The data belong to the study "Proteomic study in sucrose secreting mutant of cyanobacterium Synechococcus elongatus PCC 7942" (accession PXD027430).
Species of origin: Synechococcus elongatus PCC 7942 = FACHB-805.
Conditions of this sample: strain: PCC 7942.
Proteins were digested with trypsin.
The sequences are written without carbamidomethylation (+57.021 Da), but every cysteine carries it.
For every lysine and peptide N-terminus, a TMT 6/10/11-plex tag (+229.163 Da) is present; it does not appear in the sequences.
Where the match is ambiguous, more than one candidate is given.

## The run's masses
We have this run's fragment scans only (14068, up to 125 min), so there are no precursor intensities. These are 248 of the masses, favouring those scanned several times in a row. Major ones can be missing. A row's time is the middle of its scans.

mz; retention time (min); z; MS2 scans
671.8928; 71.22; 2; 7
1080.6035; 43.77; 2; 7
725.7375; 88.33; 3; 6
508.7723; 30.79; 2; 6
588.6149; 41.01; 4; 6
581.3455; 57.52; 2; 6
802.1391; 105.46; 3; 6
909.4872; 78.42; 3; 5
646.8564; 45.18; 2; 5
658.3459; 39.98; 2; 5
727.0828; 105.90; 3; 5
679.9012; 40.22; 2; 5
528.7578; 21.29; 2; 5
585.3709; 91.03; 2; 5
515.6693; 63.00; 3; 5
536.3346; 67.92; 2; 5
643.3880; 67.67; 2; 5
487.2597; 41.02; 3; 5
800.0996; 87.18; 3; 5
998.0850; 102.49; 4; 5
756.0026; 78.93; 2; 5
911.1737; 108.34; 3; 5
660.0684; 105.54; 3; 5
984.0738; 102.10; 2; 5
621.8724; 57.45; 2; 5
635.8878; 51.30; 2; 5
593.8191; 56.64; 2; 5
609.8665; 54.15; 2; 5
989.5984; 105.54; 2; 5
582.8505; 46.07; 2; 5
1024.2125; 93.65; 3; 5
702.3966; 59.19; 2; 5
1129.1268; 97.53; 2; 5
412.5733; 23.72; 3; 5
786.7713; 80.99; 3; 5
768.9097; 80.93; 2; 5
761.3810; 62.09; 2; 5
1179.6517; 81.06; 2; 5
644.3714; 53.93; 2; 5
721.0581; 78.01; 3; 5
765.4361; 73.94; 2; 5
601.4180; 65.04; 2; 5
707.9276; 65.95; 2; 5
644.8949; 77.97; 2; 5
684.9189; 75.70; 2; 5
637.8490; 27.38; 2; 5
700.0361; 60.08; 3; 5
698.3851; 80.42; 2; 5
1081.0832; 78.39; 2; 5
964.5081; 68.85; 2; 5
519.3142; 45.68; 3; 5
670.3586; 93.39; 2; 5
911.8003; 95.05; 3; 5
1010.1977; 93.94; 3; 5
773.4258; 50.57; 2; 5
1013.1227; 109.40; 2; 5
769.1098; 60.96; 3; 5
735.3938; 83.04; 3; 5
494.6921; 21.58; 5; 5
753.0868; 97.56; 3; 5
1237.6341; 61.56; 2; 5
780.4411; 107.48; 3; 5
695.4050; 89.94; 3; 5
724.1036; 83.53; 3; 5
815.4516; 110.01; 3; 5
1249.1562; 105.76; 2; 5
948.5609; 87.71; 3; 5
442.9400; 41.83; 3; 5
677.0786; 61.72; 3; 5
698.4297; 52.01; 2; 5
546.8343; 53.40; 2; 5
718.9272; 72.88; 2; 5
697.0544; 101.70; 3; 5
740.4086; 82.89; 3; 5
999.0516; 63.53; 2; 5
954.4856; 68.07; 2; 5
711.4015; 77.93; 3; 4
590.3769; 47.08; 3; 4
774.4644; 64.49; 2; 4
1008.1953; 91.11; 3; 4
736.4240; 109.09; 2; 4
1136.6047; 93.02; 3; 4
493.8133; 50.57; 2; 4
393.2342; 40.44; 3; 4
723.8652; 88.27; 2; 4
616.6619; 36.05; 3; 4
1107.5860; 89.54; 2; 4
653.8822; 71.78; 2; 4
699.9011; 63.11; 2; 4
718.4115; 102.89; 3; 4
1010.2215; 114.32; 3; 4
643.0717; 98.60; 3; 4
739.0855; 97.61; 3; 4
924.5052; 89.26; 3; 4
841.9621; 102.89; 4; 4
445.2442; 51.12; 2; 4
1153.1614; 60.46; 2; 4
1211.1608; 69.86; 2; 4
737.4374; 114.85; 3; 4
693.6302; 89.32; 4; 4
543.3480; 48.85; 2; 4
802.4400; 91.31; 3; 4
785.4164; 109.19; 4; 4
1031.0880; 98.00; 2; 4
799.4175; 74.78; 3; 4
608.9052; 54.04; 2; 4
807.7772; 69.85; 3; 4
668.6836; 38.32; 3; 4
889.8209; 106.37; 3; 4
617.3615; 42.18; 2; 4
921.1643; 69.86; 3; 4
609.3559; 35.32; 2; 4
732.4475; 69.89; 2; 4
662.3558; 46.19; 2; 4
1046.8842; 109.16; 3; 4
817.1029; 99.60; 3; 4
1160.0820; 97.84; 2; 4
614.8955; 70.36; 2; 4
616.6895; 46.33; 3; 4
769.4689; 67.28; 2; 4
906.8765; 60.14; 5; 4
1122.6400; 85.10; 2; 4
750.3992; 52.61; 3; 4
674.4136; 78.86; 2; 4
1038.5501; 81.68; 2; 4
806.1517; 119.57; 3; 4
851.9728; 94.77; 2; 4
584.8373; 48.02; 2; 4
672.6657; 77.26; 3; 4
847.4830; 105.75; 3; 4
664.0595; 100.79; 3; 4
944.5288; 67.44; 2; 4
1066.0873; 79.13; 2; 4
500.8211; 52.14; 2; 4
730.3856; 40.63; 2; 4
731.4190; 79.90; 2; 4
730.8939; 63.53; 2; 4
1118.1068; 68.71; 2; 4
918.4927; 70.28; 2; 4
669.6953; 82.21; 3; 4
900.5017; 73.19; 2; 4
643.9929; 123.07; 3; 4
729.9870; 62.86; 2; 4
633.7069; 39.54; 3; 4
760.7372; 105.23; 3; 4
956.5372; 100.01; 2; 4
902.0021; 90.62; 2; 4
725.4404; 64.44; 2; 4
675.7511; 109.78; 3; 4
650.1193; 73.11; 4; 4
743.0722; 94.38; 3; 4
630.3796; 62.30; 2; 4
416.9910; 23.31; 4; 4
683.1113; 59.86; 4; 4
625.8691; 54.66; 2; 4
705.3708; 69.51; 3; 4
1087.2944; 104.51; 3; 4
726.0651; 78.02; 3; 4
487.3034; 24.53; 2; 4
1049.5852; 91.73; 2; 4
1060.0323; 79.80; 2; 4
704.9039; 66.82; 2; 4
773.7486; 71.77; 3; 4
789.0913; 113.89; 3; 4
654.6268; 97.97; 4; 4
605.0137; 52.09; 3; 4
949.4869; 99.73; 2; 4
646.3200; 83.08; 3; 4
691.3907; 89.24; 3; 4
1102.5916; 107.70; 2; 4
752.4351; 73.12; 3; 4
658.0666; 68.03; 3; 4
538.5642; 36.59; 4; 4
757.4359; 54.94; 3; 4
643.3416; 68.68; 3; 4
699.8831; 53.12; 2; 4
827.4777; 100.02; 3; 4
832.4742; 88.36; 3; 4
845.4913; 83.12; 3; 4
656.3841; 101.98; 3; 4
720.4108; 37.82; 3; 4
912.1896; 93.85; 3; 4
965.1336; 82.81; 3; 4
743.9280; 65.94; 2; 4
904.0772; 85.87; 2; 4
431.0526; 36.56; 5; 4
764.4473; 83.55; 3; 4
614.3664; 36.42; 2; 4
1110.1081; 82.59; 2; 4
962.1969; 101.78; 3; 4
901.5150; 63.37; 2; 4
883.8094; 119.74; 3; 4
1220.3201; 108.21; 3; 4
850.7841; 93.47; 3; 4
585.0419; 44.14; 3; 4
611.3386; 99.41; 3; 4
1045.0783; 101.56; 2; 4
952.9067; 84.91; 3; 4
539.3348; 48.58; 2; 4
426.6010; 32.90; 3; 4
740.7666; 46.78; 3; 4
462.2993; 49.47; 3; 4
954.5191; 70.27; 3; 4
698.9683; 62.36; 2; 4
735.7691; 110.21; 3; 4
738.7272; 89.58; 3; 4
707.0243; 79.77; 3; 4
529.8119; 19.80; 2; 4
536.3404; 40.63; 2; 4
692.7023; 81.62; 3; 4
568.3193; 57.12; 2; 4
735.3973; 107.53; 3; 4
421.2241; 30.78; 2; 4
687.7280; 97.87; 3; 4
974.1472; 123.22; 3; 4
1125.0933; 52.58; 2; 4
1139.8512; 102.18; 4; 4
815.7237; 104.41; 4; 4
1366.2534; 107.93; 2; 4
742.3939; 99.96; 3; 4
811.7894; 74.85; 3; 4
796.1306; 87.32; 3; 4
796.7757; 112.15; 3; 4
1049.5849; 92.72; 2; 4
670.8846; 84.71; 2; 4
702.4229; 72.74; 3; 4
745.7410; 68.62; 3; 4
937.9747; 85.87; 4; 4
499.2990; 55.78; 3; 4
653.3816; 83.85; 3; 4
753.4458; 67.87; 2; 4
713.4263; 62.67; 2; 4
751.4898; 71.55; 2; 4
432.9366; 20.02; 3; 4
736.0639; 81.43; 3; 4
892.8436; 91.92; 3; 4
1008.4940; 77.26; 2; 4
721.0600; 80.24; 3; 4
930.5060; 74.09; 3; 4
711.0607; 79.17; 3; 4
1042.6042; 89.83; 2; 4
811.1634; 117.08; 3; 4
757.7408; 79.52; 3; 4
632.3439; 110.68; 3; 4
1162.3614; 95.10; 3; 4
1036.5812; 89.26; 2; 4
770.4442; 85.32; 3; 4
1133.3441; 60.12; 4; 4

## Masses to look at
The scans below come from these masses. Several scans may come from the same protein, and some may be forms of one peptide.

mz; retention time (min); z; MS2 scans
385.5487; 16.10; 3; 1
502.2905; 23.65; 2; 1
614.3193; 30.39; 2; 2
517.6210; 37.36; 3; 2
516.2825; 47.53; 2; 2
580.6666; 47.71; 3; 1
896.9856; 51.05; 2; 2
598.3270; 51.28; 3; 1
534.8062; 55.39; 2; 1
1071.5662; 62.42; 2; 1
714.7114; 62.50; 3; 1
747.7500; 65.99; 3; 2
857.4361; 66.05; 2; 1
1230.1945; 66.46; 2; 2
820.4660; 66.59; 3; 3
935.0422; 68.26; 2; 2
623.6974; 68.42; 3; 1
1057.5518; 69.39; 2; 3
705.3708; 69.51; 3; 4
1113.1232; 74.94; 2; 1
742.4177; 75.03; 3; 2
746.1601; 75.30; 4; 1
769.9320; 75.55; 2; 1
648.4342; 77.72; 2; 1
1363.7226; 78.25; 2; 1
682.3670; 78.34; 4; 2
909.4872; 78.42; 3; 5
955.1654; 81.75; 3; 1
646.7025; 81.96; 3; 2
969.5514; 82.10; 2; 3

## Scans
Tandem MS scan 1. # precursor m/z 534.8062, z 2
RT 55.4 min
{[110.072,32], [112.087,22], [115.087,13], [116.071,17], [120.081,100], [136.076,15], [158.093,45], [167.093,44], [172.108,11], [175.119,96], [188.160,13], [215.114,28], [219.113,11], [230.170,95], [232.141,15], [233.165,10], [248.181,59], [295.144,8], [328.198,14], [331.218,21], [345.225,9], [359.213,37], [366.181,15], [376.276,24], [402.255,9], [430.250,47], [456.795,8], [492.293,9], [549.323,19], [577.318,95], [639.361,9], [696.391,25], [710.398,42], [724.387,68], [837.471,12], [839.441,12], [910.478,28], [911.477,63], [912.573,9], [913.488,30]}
Plausible peptides:
#1 EAFFLGR (99%)
Source protein: Uncharacterized protein (Synpcc7942_0867, Q31PX2)
Annotation: immonium F = 120.08 | y1 = 175.12 | cleaved tag = 230.17 | b3 = 577.32 | b4 = 724.39 | b2 = 430.25 | y1-NH3 = 158.09 | y6 = 710.40 | b1 = 359.21 | y2-NH3 = 215.11 | a4 = 696.39 | immonium R-NH3 = 112.09 | a1 = 331.22 | a3 = 549.32 | y2 = 232.14 | int. AFF = 366.18 | y3-NH3 = 328.20 | b5 = 837.47 | int. AF = 219.11 | a2 = 402.26 | y3 = 345.23 | y5 = 639.36 | y4 = 492.29 | int. FF = 295.14

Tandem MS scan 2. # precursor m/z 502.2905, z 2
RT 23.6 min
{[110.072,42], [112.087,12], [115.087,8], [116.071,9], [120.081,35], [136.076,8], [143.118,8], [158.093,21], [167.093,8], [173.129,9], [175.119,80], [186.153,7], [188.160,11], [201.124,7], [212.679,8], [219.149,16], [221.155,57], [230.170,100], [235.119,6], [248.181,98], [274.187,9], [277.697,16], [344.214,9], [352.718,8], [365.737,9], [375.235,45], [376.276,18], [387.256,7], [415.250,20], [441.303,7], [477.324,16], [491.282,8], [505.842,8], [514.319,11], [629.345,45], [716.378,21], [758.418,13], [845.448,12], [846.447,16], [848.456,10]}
Plausible peptides:
#1 NAVDSLR (99%)
Source protein: Allophycocyanin, beta subunit (apcF, O50209)
Annotation: cleaved tag = 230.17 | y1 = 175.12 | b4 = 629.35 | y3 = 375.24 | y1-NH3 = 158.09 | b5 = 716.38 | b2 = 415.25 | immonium R-NH3 = 112.09 | b3 = 514.32 | b1 = 344.21 | a2 = 387.26

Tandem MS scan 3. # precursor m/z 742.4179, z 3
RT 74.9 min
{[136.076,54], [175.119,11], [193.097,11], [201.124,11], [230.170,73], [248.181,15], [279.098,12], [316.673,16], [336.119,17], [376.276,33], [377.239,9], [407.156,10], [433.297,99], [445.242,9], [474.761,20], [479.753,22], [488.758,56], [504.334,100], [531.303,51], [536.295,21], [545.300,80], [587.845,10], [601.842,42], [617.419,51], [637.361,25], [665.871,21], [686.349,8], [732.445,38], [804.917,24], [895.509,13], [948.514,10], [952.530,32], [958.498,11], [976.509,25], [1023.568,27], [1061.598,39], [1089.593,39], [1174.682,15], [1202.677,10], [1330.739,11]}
Plausible peptides:
#1 MRDAVSSLIAGYDLAGK (99%)
Source protein: Allophycocyanin, beta subunit (apcF, O50209)
Annotation: y3 = 504.33 | y2 = 433.30 | b8++ = 545.30 | cleaved tag = 230.17 | b7++ = 488.76 | immonium Y = 136.08 | y4 = 617.42 | b9++ = 601.84 | b8 = 1089.59 | a8 = 1061.60 | y5 = 732.45 | y1 = 376.28 | y7 = 952.53 | y8 = 1023.57 | b10++ = 637.36 | b7 = 976.51 | b13++ = 804.92 | b7-H2O++ = 479.75 | b8-H2O++ = 536.30 | b11++ = 665.87 | int. GYD = 336.12 | b3++ = 316.67 | a9 = 1174.68 | y6 = 895.51 | int. YD = 279.10 | int. SL = 201.12 | b11 = 1330.74 | b7-H2O = 958.50 | b9 = 1202.68 | int. AGYD = 407.16 | a7 = 948.51 | b6++ = 445.24 | b4-NH3 = 686.35

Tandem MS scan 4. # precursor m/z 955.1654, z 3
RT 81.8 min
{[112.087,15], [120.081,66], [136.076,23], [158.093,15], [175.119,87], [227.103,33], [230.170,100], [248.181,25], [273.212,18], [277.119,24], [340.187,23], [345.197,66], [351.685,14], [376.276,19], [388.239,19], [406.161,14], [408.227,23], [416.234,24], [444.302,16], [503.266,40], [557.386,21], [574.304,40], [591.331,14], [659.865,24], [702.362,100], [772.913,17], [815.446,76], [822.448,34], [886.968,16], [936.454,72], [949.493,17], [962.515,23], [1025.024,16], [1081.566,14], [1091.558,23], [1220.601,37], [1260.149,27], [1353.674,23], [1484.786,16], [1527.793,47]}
Plausible peptides:
#1 DASAQLFEEVPELLRPGGNAYTTR (99%)
Source protein: Allophycocyanin, beta subunit (apcF, O50209)
Annotation: b5 = 702.36 | cleaved tag = 230.17 | y1 = 175.12 | b6 = 815.45 | y9 = 936.45 | b1 = 345.20 | immonium F = 120.08 | y14-NH3 = 1527.79 | b4 = 574.30 | b3 = 503.27 | b9 = 1220.60 | y15++ = 822.45 | int. PE = 227.10 | y23++ = 1260.15 | b2 = 416.23 | y12++ = 659.87 | int. FE = 277.12 | b7 = 962.52 | b8 = 1091.56 | int. PEL = 340.19 | immonium Y = 136.08 | a2 = 388.24 | y14++ = 772.91 | prec-NH3+++ = 949.49 | y16++ = 886.97 | y18++ = 1025.02 | y1-NH3 = 158.09 | immonium R-NH3 = 112.09 | int. FEE = 406.16 | y19++ = 1081.57

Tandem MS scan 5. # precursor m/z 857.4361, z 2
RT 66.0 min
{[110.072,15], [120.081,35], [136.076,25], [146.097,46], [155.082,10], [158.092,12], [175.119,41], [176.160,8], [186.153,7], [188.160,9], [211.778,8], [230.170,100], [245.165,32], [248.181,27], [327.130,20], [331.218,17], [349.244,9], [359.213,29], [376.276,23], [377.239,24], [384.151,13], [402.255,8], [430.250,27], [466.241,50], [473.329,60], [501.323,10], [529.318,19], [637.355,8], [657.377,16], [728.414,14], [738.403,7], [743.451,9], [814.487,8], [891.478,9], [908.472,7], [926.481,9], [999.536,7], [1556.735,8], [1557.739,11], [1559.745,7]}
Plausible peptides:
#1 EAVQAYLEDSGFR (99%)
Source protein: Two component transcriptional regulator, LuxR family (Synpcc7942_1860, Q31M29)
Annotation: cleaved tag = 230.17 | y4 = 466.24 | y1 = 175.12 | immonium F = 120.08 | b1 = 359.21 | b2 = 430.25 | immonium Y = 136.08 | b3 = 529.32 | a1 = 331.22 | b4 = 657.38 | b5 = 728.41 | y1-NH3 = 158.09 | a3 = 501.32 | b6 = 891.48 | a2 = 402.26

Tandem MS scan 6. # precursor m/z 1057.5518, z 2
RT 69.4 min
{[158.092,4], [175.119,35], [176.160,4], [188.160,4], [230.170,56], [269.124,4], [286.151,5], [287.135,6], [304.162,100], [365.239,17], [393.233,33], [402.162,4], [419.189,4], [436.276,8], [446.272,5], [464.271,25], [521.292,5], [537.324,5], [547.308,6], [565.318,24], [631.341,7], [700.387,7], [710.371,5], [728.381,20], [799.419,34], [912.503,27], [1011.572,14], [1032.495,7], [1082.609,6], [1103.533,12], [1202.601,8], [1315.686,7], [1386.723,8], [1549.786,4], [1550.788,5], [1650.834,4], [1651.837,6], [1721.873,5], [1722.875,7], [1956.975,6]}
Plausible peptides:
#1 YATYALVAGNTEVLDER (99%)
Source protein: Allophycocyanin, beta subunit (apcF, O50209)
Annotation: y2 = 304.16 | cleaved tag = 230.17 | y1 = 175.12 | b5 = 799.42 | b1 = 393.23 | b6 = 912.50 | b2 = 464.27 | b3 = 565.32 | b4 = 728.38 | a1 = 365.24 | b7 = 1011.57 | y10 = 1103.53 | y11 = 1202.60 | a2 = 436.28 | y13 = 1386.72 | a4 = 700.39 | y9 = 1032.50 | y12 = 1315.69 | y5 = 631.34 | y16 isotope = 1722.88 | b8 = 1082.61 | y15 isotope = 1651.84 | y2-NH3 = 287.14 | b3-H2O = 547.31 | a3 = 537.32 | b4-H2O = 710.37 | y14 isotope = 1550.79 | y16 = 1721.87 | y2-H2O = 286.15 | y14 = 1549.79 | y15 = 1650.83 | y3-NH3 = 402.16 | y3 = 419.19 | y1-NH3 = 158.09

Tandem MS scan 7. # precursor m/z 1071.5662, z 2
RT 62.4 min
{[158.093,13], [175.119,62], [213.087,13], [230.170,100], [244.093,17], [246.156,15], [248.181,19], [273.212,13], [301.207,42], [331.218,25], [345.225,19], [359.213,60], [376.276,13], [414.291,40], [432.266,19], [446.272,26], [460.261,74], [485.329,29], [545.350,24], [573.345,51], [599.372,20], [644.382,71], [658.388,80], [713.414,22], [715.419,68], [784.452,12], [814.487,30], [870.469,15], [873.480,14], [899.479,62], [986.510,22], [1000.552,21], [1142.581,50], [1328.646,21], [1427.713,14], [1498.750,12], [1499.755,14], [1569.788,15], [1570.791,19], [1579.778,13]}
Plausible peptides:
#1 ETIAAVADTGNPDLAEVAR (99%)
Source protein: Two component transcriptional regulator, LuxR family (Synpcc7942_1860, Q31M29)
Annotation: cleaved tag = 230.17 | y6 = 658.39 | b2 = 460.26 | b4 = 644.38 | b5 = 715.42 | y1 = 175.12 | b1 = 359.21 | b3 = 573.35 | y11 = 1142.58 | b6 = 814.49 | a1 = 331.22 | a3 = 545.35 | b8 = 1000.55 | y13 = 1328.65 | a2 = 432.27 | y16 isotope = 1570.79 | y3 = 345.23 | y2 = 246.16 | y8 = 870.47 | y16 = 1569.79 | y15 isotope = 1499.76 | y14 = 1427.71 | int. PD = 213.09 | y1-NH3 = 158.09 | y15 = 1498.75

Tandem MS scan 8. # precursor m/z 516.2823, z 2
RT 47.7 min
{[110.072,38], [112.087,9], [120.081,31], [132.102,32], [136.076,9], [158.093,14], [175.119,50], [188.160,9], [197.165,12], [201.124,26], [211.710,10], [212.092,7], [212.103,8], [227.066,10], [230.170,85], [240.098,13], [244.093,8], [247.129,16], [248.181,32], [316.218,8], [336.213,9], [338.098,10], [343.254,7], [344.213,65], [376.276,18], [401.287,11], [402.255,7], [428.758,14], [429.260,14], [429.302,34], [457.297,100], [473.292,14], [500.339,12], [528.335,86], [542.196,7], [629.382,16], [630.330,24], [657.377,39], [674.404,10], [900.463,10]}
Plausible peptides:
#1 NLAEQDI (99%)
Source protein: Allophycocyanin, beta subunit (apcF, O50209)
Annotation: b2 = 457.30 | b3 = 528.34 | cleaved tag = 230.17 | b1 = 344.21 | b4 = 657.38 | a2 = 429.30 | y1 = 132.10 | y2 = 247.13 | a4 = 629.38 | a3 = 500.34 | b6 = 900.46 | a1 = 316.22 | int. QD = 244.09

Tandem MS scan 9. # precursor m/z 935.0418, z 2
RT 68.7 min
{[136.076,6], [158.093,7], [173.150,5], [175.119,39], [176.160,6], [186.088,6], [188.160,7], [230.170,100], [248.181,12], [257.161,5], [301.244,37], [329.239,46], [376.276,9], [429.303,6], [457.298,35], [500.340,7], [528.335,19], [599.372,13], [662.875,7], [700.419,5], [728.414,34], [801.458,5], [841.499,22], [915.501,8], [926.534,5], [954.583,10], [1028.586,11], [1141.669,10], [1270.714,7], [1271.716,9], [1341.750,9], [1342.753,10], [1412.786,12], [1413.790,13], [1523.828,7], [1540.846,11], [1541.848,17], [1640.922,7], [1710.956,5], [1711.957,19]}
Plausible peptides:
#1 VQAAEIINANAASLVR (99%)
Source protein: Allophycocyanin, beta subunit (apcF, O50209)
Annotation: cleaved tag = 230.17 | b1 = 329.24 | y1 = 175.12 | a1 = 301.24 | b2 = 457.30 | b5 = 728.41 | b6 = 841.50 | b3 = 528.34 | y15 isotope = 1541.85 | b4 = 599.37 | y14 isotope = 1413.79 | y14 = 1412.79 | y10 = 1028.59 | y15 = 1540.85 | y13 isotope = 1342.75 | y11 = 1141.67 | b7 = 954.58 | y13 = 1341.75 | y12 isotope = 1271.72 | y9 = 915.50 | a3 = 500.34 | y1-NH3 = 158.09 | y12 = 1270.71 | y15-NH3 = 1523.83 | a2 = 429.30 | int. NA = 186.09 | a5 = 700.42 | y8 = 801.46 | prec-NH3++ = 926.53 | y2-NH3 = 257.16

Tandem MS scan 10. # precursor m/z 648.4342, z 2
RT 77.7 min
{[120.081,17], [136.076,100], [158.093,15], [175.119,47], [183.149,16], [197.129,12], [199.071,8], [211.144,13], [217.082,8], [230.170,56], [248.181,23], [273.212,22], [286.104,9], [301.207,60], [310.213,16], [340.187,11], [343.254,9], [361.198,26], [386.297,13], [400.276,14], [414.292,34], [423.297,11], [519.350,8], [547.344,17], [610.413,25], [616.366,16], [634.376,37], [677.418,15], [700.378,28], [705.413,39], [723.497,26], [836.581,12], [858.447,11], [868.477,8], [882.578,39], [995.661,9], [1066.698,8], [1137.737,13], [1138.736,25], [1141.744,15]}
Plausible peptides:
#1 ALPVILLTAR (99%)
Source protein: Two component transcriptional regulator, LuxR family (Synpcc7942_1860, Q31M29)
Annotation: b1 = 301.21 | cleaved tag = 230.17 | y1 = 175.12 | y8 = 882.58 | b2 = 414.29 | b5 = 723.50 | b4 = 610.41 | a1 = 273.21 | int. LPV = 310.21 | y1-NH3 = 158.09 | a2 = 386.30 | b6 = 836.58 | int. LPVI = 423.30 | y9 = 995.66
Another precursor seems to contribute: LGFSAYSESAPLEWR [z=3] - y2 = 361.20 | b2 = 400.28 | b3 = 547.34 | b4 = 634.38 | y5 = 700.38 | b5 = 705.41 | y7 = 858.45 | b6 = 868.48

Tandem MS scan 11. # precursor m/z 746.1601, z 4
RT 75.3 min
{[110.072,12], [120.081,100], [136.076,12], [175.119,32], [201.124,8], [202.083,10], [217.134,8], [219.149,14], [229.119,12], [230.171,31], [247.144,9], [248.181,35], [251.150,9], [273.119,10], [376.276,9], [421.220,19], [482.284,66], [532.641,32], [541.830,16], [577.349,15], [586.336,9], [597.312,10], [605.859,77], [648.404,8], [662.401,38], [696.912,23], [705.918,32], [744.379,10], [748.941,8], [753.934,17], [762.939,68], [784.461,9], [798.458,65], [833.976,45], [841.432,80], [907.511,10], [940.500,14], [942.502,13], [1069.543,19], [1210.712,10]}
Plausible peptides:
#1 VRQLVEQAGISNAAFVEVPFDHLGR (99%)
Source protein: Allophycocyanin, beta subunit (apcF, O50209)
Annotation: immonium F = 120.08 | y7 = 841.43 | b9++ = 605.86 | b12++ = 762.94 | y4 = 482.28 | b13++ = 798.46 | b14++ = 833.98 | b10++ = 662.40 | y1 = 175.12 | b11++ = 705.92 | cleaved tag = 230.17 | b11-H2O++ = 696.91 | y7++ = 421.22 | y9 = 1069.54 | b12-H2O++ = 753.93 | b7++ = 541.83 | b8++ = 577.35 | y8 = 940.50 | int. FV-CO = 219.15 | int. VE = 229.12 | immonium H = 110.07 | y5 = 597.31 | b9 = 1210.71 | int. SNA = 273.12 | y6 = 744.38 | b15++ = 907.51 | int. SN = 202.08 | int. FV = 247.14 | int. HL = 251.15 | int. IS = 201.12

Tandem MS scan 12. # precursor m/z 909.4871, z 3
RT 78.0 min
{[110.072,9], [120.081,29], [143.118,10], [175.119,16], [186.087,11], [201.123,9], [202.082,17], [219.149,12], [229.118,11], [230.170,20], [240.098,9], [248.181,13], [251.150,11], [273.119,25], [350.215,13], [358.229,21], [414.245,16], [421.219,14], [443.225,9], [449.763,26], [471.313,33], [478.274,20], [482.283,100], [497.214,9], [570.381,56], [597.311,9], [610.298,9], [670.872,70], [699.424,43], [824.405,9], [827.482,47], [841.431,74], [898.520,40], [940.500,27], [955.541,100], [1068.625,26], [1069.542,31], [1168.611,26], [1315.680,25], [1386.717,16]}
Compared with scan 11, the neutral mass is about 255.17 Da lighter. Shared peaks include scan 11's y1, y4, y5, y7, y7++, y8 and y9. Shifted by that mass: that scan's b9 to 955.54 (b7 here).
Plausible peptides:
#1 QLVEQAGISNAAFVEVPFDHLGR (99%)
Source protein: Allophycocyanin, beta subunit (apcF, O50209)
Annotation: y4 = 482.28 | b7 = 955.54 | y7 = 841.43 | b3 = 570.38 | b5 = 827.48 | b4 = 699.42 | b6 = 898.52 | b2 = 471.31 | y9 = 1069.54 | immonium F = 120.08 | y8 = 940.50 | y10 = 1168.61 | b8 = 1068.63 | y11 = 1315.68 | int. SNA = 273.12 | b1 = 358.23 | cleaved tag = 230.17 | int. SN = 202.08 | y1 = 175.12 | y12 = 1386.72 | y7++ = 421.22 | int. VE = 229.12 | int. HL = 251.15 | int. NA = 186.09 | y7-NH3 = 824.41 | int. PFDH = 497.21 | int. PFDHL = 610.30 | immonium H = 110.07 | int. IS = 201.12 | y5 = 597.31

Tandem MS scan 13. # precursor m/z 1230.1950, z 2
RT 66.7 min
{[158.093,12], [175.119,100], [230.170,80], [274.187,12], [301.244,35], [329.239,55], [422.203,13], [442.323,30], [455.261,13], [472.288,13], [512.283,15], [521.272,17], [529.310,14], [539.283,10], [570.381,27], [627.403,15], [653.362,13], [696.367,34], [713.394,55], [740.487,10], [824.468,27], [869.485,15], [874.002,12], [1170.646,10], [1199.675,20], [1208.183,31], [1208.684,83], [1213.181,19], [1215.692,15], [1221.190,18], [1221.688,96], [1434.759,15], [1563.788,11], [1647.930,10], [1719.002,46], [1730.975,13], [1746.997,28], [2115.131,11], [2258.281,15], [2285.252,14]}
Plausible peptides:
#1 VLQGLRETYTSLGVPSGPTVR (99%)
Source protein: Allophycocyanin, beta subunit (apcF, O50209)
Annotation: y1 = 175.12 | prec-NH3++ = 1221.69 | cleaved tag = 230.17 | b1 = 329.24 | y7 = 713.39 | a14 = 1719.00 | a1 = 301.24 | y7-NH3 = 696.37 | b2 = 442.32 | b14 = 1747.00 | b3 = 570.38 | b13++ = 824.47 | prec-H2O++ = 1221.19 | y9 = 869.49 | y14 = 1434.76 | y5-NH3 = 512.28 | b4 = 627.40 | y5 = 529.31 | b20 = 2285.25 | y4 = 472.29 | y4-NH3 = 455.26 | y2 = 274.19 | b14++ = 874.00 | y1-NH3 = 158.09 | y15 = 1563.79 | int. PSGPTV = 539.28 | b13 = 1647.93 | b5 = 740.49 | y12 = 1170.65

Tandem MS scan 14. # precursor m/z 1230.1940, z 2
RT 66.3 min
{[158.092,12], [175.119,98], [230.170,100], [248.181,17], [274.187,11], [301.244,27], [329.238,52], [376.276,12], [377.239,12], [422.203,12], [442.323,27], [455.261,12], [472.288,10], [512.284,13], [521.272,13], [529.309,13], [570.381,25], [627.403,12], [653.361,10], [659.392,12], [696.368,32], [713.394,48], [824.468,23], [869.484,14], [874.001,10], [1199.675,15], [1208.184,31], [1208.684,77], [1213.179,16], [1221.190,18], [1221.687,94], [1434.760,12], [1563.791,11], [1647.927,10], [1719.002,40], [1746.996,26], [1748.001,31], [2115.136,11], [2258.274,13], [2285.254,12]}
The same precursor as scan 13 and at about the same time. Recurring here: that scan's y1, y2, y4, y5, y7, y9, y14 and y15.
Plausible peptides:
#1 VLQGLRETYTSLGVPSGPTVR (99%)
Source protein: Allophycocyanin, beta subunit (apcF, O50209)
Annotation: cleaved tag = 230.17 | y1 = 175.12 | prec-NH3++ = 1221.69 | b1 = 329.24 | y7 = 713.39 | a14 = 1719.00 | y7-NH3 = 696.37 | b14 isotope = 1748.00 | a1 = 301.24 | b2 = 442.32 | b14 = 1747.00 | b3 = 570.38 | b13++ = 824.47 | prec-H2O++ = 1221.19 | y9 = 869.48 | y5-NH3 = 512.28 | y5 = 529.31 | y14 = 1434.76 | y1-NH3 = 158.09 | b4 = 627.40 | y4-NH3 = 455.26 | b20 = 2285.25 | y2 = 274.19 | y15 = 1563.79 | y4 = 472.29 | b14++ = 874.00 | b13 = 1647.93

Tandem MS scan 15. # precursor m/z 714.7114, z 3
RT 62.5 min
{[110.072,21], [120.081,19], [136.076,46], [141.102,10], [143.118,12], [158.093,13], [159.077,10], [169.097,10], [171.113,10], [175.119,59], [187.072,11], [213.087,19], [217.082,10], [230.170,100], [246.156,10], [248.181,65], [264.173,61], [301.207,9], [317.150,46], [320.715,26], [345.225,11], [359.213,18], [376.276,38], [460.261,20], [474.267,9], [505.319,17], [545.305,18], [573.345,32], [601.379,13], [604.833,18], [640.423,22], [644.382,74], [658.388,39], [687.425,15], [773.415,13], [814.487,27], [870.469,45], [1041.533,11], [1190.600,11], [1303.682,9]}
Same neutral mass as scan 7, in a different charge state and at about the same time. Recurring here: scan 7's b3, b4, b6, y1, y2, y3, y6 and y8.
Plausible peptides:
#1 ETIAAVADTGNPDLAEVAR (99%)
Source protein: Two component transcriptional regulator, LuxR family (Synpcc7942_1860, Q31M29)
Annotation: cleaved tag = 230.17 | b4 = 644.38 | y1 = 175.12 | y8 = 870.47 | y6 = 658.39 | b3 = 573.35 | b6 = 814.49 | b2 = 460.26 | b1 = 359.21 | y5 = 545.31 | y1-NH3 = 158.09 | y7 = 773.42 | y3 = 345.23 | y10 = 1041.53 | y2 = 246.16 | y4 = 474.27

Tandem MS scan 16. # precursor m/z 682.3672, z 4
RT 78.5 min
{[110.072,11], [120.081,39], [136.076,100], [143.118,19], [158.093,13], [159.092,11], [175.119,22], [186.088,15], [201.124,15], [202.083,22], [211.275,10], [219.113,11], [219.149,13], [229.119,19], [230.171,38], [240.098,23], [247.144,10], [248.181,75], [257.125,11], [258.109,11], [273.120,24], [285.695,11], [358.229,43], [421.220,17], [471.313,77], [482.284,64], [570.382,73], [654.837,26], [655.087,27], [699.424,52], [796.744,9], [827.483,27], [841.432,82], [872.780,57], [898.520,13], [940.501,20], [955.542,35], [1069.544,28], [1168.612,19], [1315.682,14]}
The same neutral mass as scan 12, at another charge and at about the same time. The peaks in common include scan 12's y1, y4, y7, y7++, y8, y9, y10 and y11.
Plausible peptides:
#1 QLVEQAGISNAAFVEVPFDHLGR (99%)
Source protein: Allophycocyanin, beta subunit (apcF, O50209)
Annotation: y7 = 841.43 | b2 = 471.31 | b3 = 570.38 | y4 = 482.28 | b4 = 699.42 | b1 = 358.23 | immonium F = 120.08 | cleaved tag = 230.17 | b7 = 955.54 | y9 = 1069.54 | b5 = 827.48 | int. SNA = 273.12 | int. EQ-H2O = 240.10 | y1 = 175.12 | int. SN = 202.08 | y8 = 940.50 | y10 = 1168.61 | int. VE = 229.12 | y7++ = 421.22 | int. NA = 186.09 | int. IS = 201.12 | y11 = 1315.68 | int. FV-CO = 219.15 | y1-NH3 = 158.09 | b6 = 898.52 | immonium H = 110.07 | int. QAG = 257.13 | int. AF = 219.11 | int. EQ = 258.11 | int. FV = 247.14

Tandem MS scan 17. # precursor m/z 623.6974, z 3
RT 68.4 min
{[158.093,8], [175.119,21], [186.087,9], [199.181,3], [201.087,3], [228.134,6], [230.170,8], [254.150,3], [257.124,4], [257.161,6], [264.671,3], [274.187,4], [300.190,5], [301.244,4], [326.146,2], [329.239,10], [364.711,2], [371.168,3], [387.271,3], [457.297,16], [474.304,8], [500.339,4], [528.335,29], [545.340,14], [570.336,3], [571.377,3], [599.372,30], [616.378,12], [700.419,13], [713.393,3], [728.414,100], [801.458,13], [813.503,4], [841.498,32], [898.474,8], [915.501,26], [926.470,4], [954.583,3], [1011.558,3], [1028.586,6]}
The same neutral mass as scan 9, at another charge and at about the same time. Recurring here: that scan's b4, b5, b6, b7, y1, y8, y9 and y10.
Plausible peptides:
#1 VQAAEIINANAASLVR (99%)
Source protein: Allophycocyanin, beta subunit (apcF, O50209)
Annotation: b5 = 728.41 | b6 = 841.50 | b4 = 599.37 | b3 = 528.34 | y9 = 915.50 | y1 = 175.12 | b2 = 457.30 | y5 = 545.34 | y8 = 801.46 | a5 = 700.42 | y6 = 616.38 | b1 = 329.24 | int. NA = 186.09 | y1-NH3 = 158.09 | y4 = 474.30 | cleaved tag = 230.17 | y9-NH3 = 898.47 | y10 = 1028.59 | int. IN = 228.13 | y2-NH3 = 257.16 | int. SLV = 300.19 | a1 = 301.24 | a6 = 813.50 | a3 = 500.34 | int. ANA = 257.12 | y2 = 274.19 | b7 = 954.58 | a4 = 571.38 | int. NANA = 371.17 | y3 = 387.27 | y10-NH3 = 1011.56 | int. AE = 201.09 | y7-NH3 = 713.39

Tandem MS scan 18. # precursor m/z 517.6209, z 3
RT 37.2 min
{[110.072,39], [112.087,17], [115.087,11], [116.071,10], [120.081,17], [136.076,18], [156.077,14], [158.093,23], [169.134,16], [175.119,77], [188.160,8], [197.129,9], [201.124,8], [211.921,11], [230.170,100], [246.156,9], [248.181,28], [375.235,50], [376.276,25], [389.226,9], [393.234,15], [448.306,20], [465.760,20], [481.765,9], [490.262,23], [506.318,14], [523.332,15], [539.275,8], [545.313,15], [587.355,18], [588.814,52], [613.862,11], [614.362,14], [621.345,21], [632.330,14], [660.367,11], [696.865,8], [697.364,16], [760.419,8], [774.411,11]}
Plausible peptides:
#1 YLDRNAVDSLR (99%)
Source protein: Allophycocyanin, beta subunit (apcF, O50209)
Annotation: cleaved tag = 230.17 | y1 = 175.12 | b8++ = 588.81 | y3 = 375.24 | y4 = 490.26 | y1-NH3 = 158.09 | b3 = 621.35 | y8++ = 465.76 | immonium Y = 136.08 | immonium R-NH3 = 112.09 | b1 = 393.23 | b9++ = 632.33 | b2 = 506.32 | y6 = 660.37 | y7 = 774.41 | b6++ = 481.77 | b4++ = 389.23 | int. SL = 201.12 | b4-NH3 = 760.42

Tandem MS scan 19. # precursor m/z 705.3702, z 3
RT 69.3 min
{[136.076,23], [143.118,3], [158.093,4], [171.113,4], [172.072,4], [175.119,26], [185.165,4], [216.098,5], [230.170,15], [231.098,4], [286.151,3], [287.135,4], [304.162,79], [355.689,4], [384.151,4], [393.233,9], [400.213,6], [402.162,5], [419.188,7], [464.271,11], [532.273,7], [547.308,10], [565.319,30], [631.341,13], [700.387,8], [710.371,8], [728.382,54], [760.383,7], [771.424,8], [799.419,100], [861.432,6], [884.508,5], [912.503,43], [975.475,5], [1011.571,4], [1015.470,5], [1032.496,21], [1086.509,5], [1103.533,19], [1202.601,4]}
The same neutral mass as scan 6, in a different charge state and at about the same time. Recurring here: scan 6's b7, y1, y2, y3, y5, y9, y10 and y11.
Plausible peptides:
#1 YATYALVAGNTEVLDER (99%)
Source protein: Allophycocyanin, beta subunit (apcF, O50209)
Annotation: b5 = 799.42 | y2 = 304.16 | b4 = 728.38 | b6 = 912.50 | b3 = 565.32 | y1 = 175.12 | immonium Y = 136.08 | y9 = 1032.50 | y10 = 1103.53 | cleaved tag = 230.17 | y5 = 631.34 | b2 = 464.27 | b3-H2O = 547.31 | b1 = 393.23 | a4 = 700.39 | b4-H2O = 710.37 | a5 = 771.42 | y4 = 532.27 | y6 = 760.38 | y3 = 419.19 | y7 = 861.43 | y3-NH3 = 402.16 | y8 = 975.48 | y10-NH3 = 1086.51 | a6 = 884.51 | y9-NH3 = 1015.47 | int. NT = 216.10 | y2-NH3 = 287.14 | y1-NH3 = 158.09 | y11 = 1202.60 | b7 = 1011.57 | int. GN = 172.07 | int. VA = 171.11 | int. TE = 231.10 | y2-H2O = 286.15 | int. VA-CO = 143.12

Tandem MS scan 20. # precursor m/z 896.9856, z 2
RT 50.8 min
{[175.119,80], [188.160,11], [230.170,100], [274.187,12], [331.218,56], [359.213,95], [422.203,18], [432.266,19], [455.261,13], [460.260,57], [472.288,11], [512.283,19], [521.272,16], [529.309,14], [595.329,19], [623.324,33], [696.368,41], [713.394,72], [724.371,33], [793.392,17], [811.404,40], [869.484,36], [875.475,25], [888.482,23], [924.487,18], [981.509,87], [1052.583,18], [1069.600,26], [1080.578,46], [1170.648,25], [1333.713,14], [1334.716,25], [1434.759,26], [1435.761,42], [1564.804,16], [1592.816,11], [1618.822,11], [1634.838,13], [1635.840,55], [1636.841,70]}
Compared with scan 14, the neutral mass is about 666.42 Da lighter. The peaks in common include that scan's y1, y2, y4, y5, y7, y9 and y14. Shifted by that mass: that scan's b13 to 981.51 (b7 here), b14 to 1080.58 (b8 here).
Plausible peptides:
#1 ETYTSLGVPSGPTVR (99%)
Source protein: Allophycocyanin, beta subunit (apcF, O50209)
Annotation: cleaved tag = 230.17 | b1 = 359.21 | b7 = 981.51 | y1 = 175.12 | y7 = 713.39 | b2 = 460.26 | a1 = 331.22 | b8 = 1080.58 | y14 isotope = 1435.76 | y7-NH3 = 696.37 | b5 = 811.40 | y9 = 869.48 | b4 = 724.37 | b3 = 623.32 | y11 = 1069.60 | y14 = 1434.76 | y12 = 1170.65 | a2 = 432.27 | a3 = 595.33 | y5-NH3 = 512.28 | b6 = 924.49 | y11-NH3 = 1052.58 | b5-H2O = 793.39 | y5 = 529.31 | y13 = 1333.71 | y4-NH3 = 455.26 | y2 = 274.19 | y4 = 472.29

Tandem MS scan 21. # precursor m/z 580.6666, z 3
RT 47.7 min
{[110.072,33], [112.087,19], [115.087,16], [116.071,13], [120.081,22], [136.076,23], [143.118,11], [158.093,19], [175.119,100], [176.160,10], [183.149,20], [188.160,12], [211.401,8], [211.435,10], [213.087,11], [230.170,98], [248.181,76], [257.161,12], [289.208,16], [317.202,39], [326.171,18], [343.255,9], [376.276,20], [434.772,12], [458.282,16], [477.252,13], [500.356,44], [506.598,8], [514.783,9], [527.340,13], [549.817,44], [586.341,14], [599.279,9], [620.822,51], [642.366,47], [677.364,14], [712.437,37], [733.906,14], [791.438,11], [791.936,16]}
Plausible peptides:
#1 SPIDTERPDLLVR (99%)
Source protein: N6-adenine-specific DNA methylase-like (Synpcc7942_1263, Q31NS6)
Annotation: y1 = 175.12 | cleaved tag = 230.17 | b9++ = 620.82 | b4 = 642.37 | y4 = 500.36 | y9++ = 549.82 | b1 = 317.20 | y6 = 712.44 | y1-NH3 = 158.09 | immonium R-NH3 = 112.09 | int. PID = 326.17 | a1 = 289.21 | b10++ = 677.36 | b11++ = 733.91 | b3 = 527.34 | y7++ = 434.77 | y2-NH3 = 257.16 | int. PD = 213.09 | b7++ = 514.78

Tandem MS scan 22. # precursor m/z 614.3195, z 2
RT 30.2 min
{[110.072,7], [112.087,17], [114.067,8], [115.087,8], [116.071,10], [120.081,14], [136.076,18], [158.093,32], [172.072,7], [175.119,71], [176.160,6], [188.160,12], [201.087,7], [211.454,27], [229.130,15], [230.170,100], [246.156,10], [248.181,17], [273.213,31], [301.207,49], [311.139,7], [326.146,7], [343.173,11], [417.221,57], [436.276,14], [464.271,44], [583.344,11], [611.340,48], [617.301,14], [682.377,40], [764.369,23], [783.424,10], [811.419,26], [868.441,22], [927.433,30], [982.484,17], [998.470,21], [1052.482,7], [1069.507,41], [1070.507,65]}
Plausible peptides:
#1 AYFAEGNAR (99%)
Source protein: Allophycocyanin, beta subunit (apcF, O50209)
Annotation: cleaved tag = 230.17 | y1 = 175.12 | y4 = 417.22 | b1 = 301.21 | b3 = 611.34 | b2 = 464.27 | b4 = 682.38 | y1-NH3 = 158.09 | a1 = 273.21 | y8 = 927.43 | b5 = 811.42 | y7 = 764.37 | b6 = 868.44 | immonium Y = 136.08 | b7 = 982.48 | immonium R-NH3 = 112.09 | y2-NH3 = 229.13 | y6 = 617.30 | immonium F = 120.08 | a2 = 436.28 | a3 = 583.34 | y3-NH3 = 343.17 | y2 = 246.16 | a5 = 783.42 | int. AE = 201.09 | int. YF = 311.14 | int. GN = 172.07

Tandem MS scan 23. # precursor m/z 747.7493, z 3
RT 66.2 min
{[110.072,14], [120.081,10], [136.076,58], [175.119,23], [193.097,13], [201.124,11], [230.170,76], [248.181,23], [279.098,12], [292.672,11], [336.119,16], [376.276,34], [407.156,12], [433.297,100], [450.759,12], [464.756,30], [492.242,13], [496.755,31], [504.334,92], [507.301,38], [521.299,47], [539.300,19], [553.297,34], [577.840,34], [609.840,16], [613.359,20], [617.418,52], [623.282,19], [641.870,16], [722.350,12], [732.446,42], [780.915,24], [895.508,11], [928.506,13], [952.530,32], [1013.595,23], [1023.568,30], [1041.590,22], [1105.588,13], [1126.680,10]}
Compared with scan 3, this peptide measures about 15.99 Da heavier. Shared peaks include scan 3's y1, y2, y3, y4, y5, y6, y7 and y8. Moved by the same mass, divided by the ion's charge: scan 3's b7++ to 496.76, b8 to 1105.59, b8++ to 553.30, b9++ to 609.84.
Plausible peptides:
#1 M[Oxidation]RDAVSSLIAGYDLAGK (99%)
Source protein: Allophycocyanin, beta subunit (apcF, O50209)
Annotation: y2 = 433.30 | y3 = 504.33 | cleaved tag = 230.17 | immonium Y = 136.08 | y4 = 617.42 | y5 = 732.45 | b8++ = 553.30 | y1 = 376.28 | y7 = 952.53 | b7++ = 496.76 | y8 = 1023.57 | b8-CH4SO = 1041.59 | b9++ = 609.84 | int. GYD = 336.12 | b8 = 1105.59 | b7-CH4SO = 928.51 | int. AGYD = 407.16 | int. YD = 279.10 | int. SL = 201.12 | y6 = 895.51

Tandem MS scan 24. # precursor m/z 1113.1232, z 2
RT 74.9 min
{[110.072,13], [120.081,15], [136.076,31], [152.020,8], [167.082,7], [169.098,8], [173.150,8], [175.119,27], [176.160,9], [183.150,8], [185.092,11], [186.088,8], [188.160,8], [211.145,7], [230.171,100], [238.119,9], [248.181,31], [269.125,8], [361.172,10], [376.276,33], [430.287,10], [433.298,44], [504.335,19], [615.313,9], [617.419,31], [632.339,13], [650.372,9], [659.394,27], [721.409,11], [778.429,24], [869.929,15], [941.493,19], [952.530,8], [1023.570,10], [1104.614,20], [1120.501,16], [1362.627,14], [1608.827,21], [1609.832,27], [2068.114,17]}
Same neutral mass as scan 3, at another charge and at about the same time. The peaks in common include that scan's y1, y2, y3, y4, y7 and y8.
Plausible peptides:
#1 MRDAVSSLIAGYDLAGK (90%)
Source protein: Allophycocyanin, beta subunit (apcF, O50209)
Annotation: cleaved tag = 230.17 | y2 = 433.30 | y1 = 376.28 | immonium Y = 136.08 | y4 = 617.42 | b13 isotope = 1609.83 | b13 = 1608.83 | prec-NH3++ = 1104.61 | y3 = 504.34 | b3 = 632.34 | y8 = 1023.57 | b3-NH3 = 615.31 | y7 = 952.53

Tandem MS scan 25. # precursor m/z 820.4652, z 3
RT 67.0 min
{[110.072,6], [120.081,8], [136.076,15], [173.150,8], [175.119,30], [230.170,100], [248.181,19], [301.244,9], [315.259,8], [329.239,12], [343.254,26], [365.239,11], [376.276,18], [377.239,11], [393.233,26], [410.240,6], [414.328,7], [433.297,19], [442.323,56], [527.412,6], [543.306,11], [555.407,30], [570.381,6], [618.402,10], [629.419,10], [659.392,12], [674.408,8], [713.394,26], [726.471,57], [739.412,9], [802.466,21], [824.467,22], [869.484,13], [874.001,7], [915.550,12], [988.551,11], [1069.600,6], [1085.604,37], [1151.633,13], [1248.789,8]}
Same neutral mass as scan 14, in a different charge state. Shared peaks include scan 14's b1, b2, b3, b13++, b14++, y1, y7 and y9.
Plausible peptides:
#1 VLQGLRETYTSLGVPSGPTVR (90%)
Source protein: Allophycocyanin, beta subunit (apcF, O50209)
Annotation: cleaved tag = 230.17 | b2 = 442.32 | y1 = 175.12 | y7 = 713.39 | b13++ = 824.47 | immonium Y = 136.08 | y9 = 869.48 | b1 = 329.24 | b11++ = 739.41 | a1 = 301.24 | b14++ = 874.00 | a2 = 414.33 | b3 = 570.38 | y11 = 1069.60
Another precursor seems to contribute: YPLAQLPPVGK [z=2] - y1 = 376.28 | y2 = 433.30 | y4 = 629.42 | b4 = 674.41 | y5 = 726.47 | b5 = 802.47 | b6 = 915.55 | y10 = 1248.79

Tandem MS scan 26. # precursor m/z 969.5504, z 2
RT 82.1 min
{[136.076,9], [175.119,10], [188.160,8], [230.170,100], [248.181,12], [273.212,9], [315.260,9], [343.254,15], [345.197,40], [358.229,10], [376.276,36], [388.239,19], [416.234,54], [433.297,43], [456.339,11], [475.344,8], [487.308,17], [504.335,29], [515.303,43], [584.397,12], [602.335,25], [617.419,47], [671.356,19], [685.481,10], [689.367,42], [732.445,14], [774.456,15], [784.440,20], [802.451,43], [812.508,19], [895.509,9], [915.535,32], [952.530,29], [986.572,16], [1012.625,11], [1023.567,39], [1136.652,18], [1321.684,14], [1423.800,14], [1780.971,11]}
Compared with scan 24, the neutral mass is about 287.15 Da lighter. Recurring here: that scan's y1, y2, y3, y4, y7 and y8. Shifted by that mass: that scan's b3 to 345.20 (b1 here), b13 to 1321.68 (b11 here).
Plausible peptides:
#1 DAVSSLIAGYDLAGK (99%)
Source protein: Allophycocyanin, beta subunit (apcF, O50209)
Annotation: cleaved tag = 230.17 | b2 = 416.23 | y4 = 617.42 | b6 = 802.45 | y2 = 433.30 | b3 = 515.30 | b5 = 689.37 | b1 = 345.20 | y8 = 1023.57 | y1 = 376.28 | b7 = 915.54 | y3 = 504.34 | y7 = 952.53 | b4 = 602.34 | b6-H2O = 784.44 | a2 = 388.24 | b5-H2O = 671.36 | y9 = 1136.65 | a3 = 487.31 | b8 = 986.57 | a6 = 774.46 | b11 = 1321.68 | y5 = 732.45 | y12 = 1423.80 | y6 = 895.51 | immonium Y = 136.08
Another precursor seems to contribute: ILQVEIPETPIVK [z=2] - b2 = 456.34 | y2 = 475.34 | b3 = 584.40 | y4 = 685.48 | b5 = 812.51 | y7 = 1012.63

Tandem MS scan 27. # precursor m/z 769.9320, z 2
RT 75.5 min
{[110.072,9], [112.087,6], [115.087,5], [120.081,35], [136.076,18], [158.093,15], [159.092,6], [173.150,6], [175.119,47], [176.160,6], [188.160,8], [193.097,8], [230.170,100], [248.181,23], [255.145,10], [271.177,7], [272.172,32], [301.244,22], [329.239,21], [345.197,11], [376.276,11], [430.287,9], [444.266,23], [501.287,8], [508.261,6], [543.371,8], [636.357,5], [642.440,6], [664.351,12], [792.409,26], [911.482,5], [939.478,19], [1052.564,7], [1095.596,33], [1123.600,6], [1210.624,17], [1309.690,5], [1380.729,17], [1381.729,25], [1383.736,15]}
Plausible peptides:
#1 VDGYQFLAQLR (99%)
Source protein: Two component transcriptional regulator, LuxR family (Synpcc7942_1860, Q31M29)
Annotation: cleaved tag = 230.17 | y1 = 175.12 | immonium F = 120.08 | y9 = 1095.60 | b5 = 792.41 | b2 = 444.27 | a1 = 301.24 | b1 = 329.24 | b6 = 939.48 | immonium Y = 136.08 | y10 = 1210.62 | y1-NH3 = 158.09 | b4 = 664.35 | b3 = 501.29 | y2-NH3 = 271.18 | b7 = 1052.56 | b8 = 1123.60 | immonium R-NH3 = 112.09 | a4 = 636.36 | a6 = 911.48

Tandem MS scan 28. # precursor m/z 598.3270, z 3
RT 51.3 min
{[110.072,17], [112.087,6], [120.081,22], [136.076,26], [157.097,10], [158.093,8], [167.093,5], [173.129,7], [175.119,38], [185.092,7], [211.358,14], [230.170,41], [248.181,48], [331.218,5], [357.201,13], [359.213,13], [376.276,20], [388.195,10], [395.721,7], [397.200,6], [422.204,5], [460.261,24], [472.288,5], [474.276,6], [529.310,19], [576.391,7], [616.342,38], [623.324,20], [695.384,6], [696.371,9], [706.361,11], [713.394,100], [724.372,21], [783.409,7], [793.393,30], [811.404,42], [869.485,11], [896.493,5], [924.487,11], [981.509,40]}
The same neutral mass as scan 20, at another charge. Recurring here: that scan's b5, b6, b7, y1, y4, y5, y7 and y9.
Plausible peptides:
#1 ETYTSLGVPSGPTVR (99%)
Source protein: Allophycocyanin, beta subunit (apcF, O50209)
Annotation: y7 = 713.39 | b5 = 811.40 | cleaved tag = 230.17 | b7 = 981.51 | y6 = 616.34 | y1 = 175.12 | b5-H2O = 793.39 | immonium Y = 136.08 | b2 = 460.26 | b4 = 724.37 | b3 = 623.32 | y5 = 529.31 | b1 = 359.21 | y7++ = 357.20 | b4-H2O = 706.36 | b6 = 924.49 | y9 = 869.49 | int. GV = 157.10 | y7-NH3 = 696.37 | y1-NH3 = 158.09 | a5 = 783.41 | int. PS = 185.09 | immonium R-NH3 = 112.09 | y7-H2O = 695.38 | a6 = 896.49 | y4 = 472.29 | a1 = 331.22

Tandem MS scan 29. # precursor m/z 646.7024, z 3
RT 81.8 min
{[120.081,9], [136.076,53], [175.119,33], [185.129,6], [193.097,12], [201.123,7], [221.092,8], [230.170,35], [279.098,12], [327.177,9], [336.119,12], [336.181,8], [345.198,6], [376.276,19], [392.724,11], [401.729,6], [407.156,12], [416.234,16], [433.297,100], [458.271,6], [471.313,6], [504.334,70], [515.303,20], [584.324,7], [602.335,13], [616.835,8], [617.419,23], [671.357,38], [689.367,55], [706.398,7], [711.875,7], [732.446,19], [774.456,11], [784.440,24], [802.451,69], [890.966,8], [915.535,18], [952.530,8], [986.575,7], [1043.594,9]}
Same neutral mass as scan 26, at another charge and at about the same time. Recurring here: that scan's b7, b8, y1, y2, y3, y4, y5 and y7.
Plausible peptides:
#1 DAVSSLIAGYDLAGK (99%)
Source protein: Allophycocyanin, beta subunit (apcF, O50209)
Annotation: y2 = 433.30 | y3 = 504.33 | b6 = 802.45 | b5 = 689.37 | immonium Y = 136.08 | b5-H2O = 671.36 | cleaved tag = 230.17 | b6-H2O = 784.44 | y4 = 617.42 | b3 = 515.30 | y1 = 376.28 | y5 = 732.45 | b7 = 915.54 | b2 = 416.23 | b4 = 602.34 | int. GY-CO = 193.10 | int. GYD = 336.12 | int. YD = 279.10 | int. AGYD = 407.16 | a6 = 774.46 | b9 = 1043.59 | y7 = 952.53 | int. GY = 221.09 | b4-H2O = 584.32 | int. SL = 201.12 | b8 = 986.58 | b1 = 345.20 | int. IA = 185.13

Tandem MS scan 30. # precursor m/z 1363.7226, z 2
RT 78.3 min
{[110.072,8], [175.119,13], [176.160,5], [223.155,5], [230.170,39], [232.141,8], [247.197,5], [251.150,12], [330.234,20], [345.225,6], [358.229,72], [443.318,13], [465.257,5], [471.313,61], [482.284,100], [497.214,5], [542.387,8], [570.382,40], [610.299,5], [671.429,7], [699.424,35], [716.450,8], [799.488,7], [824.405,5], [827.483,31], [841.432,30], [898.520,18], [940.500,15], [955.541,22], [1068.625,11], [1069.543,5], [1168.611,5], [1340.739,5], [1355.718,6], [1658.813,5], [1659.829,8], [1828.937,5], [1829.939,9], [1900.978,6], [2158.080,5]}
The same neutral mass as scan 12, in a different charge state and at about the same time. Recurring here: that scan's b7, b8, y1, y4, y7, y8, y9 and y10.
Plausible peptides:
#1 QLVEQAGISNAAFVEVPFDHLGR (99%)
Source protein: Allophycocyanin, beta subunit (apcF, O50209)
Annotation: y4 = 482.28 | b1 = 358.23 | b2 = 471.31 | b3 = 570.38 | cleaved tag = 230.17 | b4 = 699.42 | b5 = 827.48 | y7 = 841.43 | b7 = 955.54 | a1 = 330.23 | b6 = 898.52 | y8 = 940.50 | a2 = 443.32 | y1 = 175.12 | int. HL = 251.15 | b8 = 1068.63 | y17 isotope = 1829.94 | a3 = 542.39 | y2 = 232.14 | immonium H = 110.07 | a5 = 799.49 | a4 = 671.43 | y3 = 345.23 | int. HL-CO = 223.16 | int. PFDHL = 610.30 | b11 = 1340.74 | int. PFDH = 497.21 | y10 = 1168.61 | y4-NH3 = 465.26 | y9 = 1069.54 | y17 = 1828.94 | y7-NH3 = 824.41

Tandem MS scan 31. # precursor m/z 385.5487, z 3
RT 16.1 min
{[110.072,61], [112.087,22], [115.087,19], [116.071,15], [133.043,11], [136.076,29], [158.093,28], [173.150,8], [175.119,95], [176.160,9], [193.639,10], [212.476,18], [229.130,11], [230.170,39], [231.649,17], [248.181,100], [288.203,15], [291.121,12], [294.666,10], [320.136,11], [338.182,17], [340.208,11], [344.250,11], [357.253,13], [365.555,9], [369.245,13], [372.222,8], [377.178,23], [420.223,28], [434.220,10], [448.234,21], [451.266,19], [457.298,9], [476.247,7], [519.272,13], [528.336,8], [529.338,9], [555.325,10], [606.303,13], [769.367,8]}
Plausible peptides:
#1 RYSACLR (99%)
Source protein: Allophycocyanin, beta subunit (apcF, O50209)
Annotation: y1 = 175.12 | cleaved tag = 230.17 | immonium Y = 136.08 | y1-NH3 = 158.09 | immonium R-NH3 = 112.09 | y3 = 448.23 | y2 = 288.20 | y4 = 519.27 | y5 = 606.30 | immonium C(cam) = 133.04 | b5++ = 434.22 | b1++ = 193.64 | y6 = 769.37

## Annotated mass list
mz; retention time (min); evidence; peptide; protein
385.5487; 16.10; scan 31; RYSACLR; apcF
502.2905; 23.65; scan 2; NAVDSLR; apcF
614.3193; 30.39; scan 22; AYFAEGNAR; apcF
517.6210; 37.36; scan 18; YLDRNAVDSLR; apcF
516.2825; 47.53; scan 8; NLAEQDI; apcF
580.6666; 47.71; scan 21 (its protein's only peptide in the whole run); SPIDTERPDLLVR; N6-adenine-specific DNA methylase-like (Q31NS6) (rests on one peptide)
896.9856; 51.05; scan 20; ETYTSLGVPSGPTVR; apcF
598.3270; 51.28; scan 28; ETYTSLGVPSGPTVR; apcF
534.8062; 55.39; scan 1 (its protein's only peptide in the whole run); EAFFLGR; Uncharacterized protein (Q31PX2) (rests on one peptide)
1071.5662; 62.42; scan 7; ETIAAVADTGNPDLAEVAR; Two component transcriptional regulator, LuxR family (Q31M29)
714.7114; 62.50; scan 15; ETIAAVADTGNPDLAEVAR; Two component transcriptional regulator, LuxR family (Q31M29)
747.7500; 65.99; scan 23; M[Oxidation]RDAVSSLIAGYDLAGK; apcF
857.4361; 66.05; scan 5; EAVQAYLEDSGFR; Two component transcriptional regulator, LuxR family (Q31M29)
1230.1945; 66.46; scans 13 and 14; VLQGLRETYTSLGVPSGPTVR; apcF
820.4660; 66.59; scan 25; VLQGLRETYTSLGVPSGPTVR; apcF
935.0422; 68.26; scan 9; VQAAEIINANAASLVR; apcF
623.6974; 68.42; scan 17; VQAAEIINANAASLVR; apcF
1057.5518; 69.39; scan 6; YATYALVAGNTEVLDER; apcF
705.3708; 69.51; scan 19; YATYALVAGNTEVLDER; apcF
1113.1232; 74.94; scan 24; MRDAVSSLIAGYDLAGK; apcF
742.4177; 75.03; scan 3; MRDAVSSLIAGYDLAGK; apcF
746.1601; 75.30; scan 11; VRQLVEQAGISNAAFVEVPFDHLGR; apcF
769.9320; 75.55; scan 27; VDGYQFLAQLR; Two component transcriptional regulator, LuxR family (Q31M29)
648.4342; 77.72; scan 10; ALPVILLTAR; Two component transcriptional regulator, LuxR family (Q31M29)
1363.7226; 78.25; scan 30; QLVEQAGISNAAFVEVPFDHLGR; apcF
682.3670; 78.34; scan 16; QLVEQAGISNAAFVEVPFDHLGR; apcF
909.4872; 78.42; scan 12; QLVEQAGISNAAFVEVPFDHLGR; apcF
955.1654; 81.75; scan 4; DASAQLFEEVPELLRPGGNAYTTR; apcF
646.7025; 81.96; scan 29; DAVSSLIAGYDLAGK; apcF
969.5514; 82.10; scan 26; DAVSSLIAGYDLAGK; apcF

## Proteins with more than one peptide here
- Scans 2, 3, 4, 6, 8, 9, 11, 12, 13, 14, 16, 17, 18, 19, 20, 22, 23, 24, 25, 26, 28, 29, 30 and 31: 14 peptides of Allophycocyanin, beta subunit (apcF, O50209). These scans cover residues 1-84, 92-129 and 138-169 of its 169 residues.
- Scans 5, 7, 10, 15 and 27: 4 peptides of Two component transcriptional regulator, LuxR family (Synpcc7942_1860, Q31M29). These scans cover residues 21-33, 64-74, 81-90 and 130-148 of its 235 residues.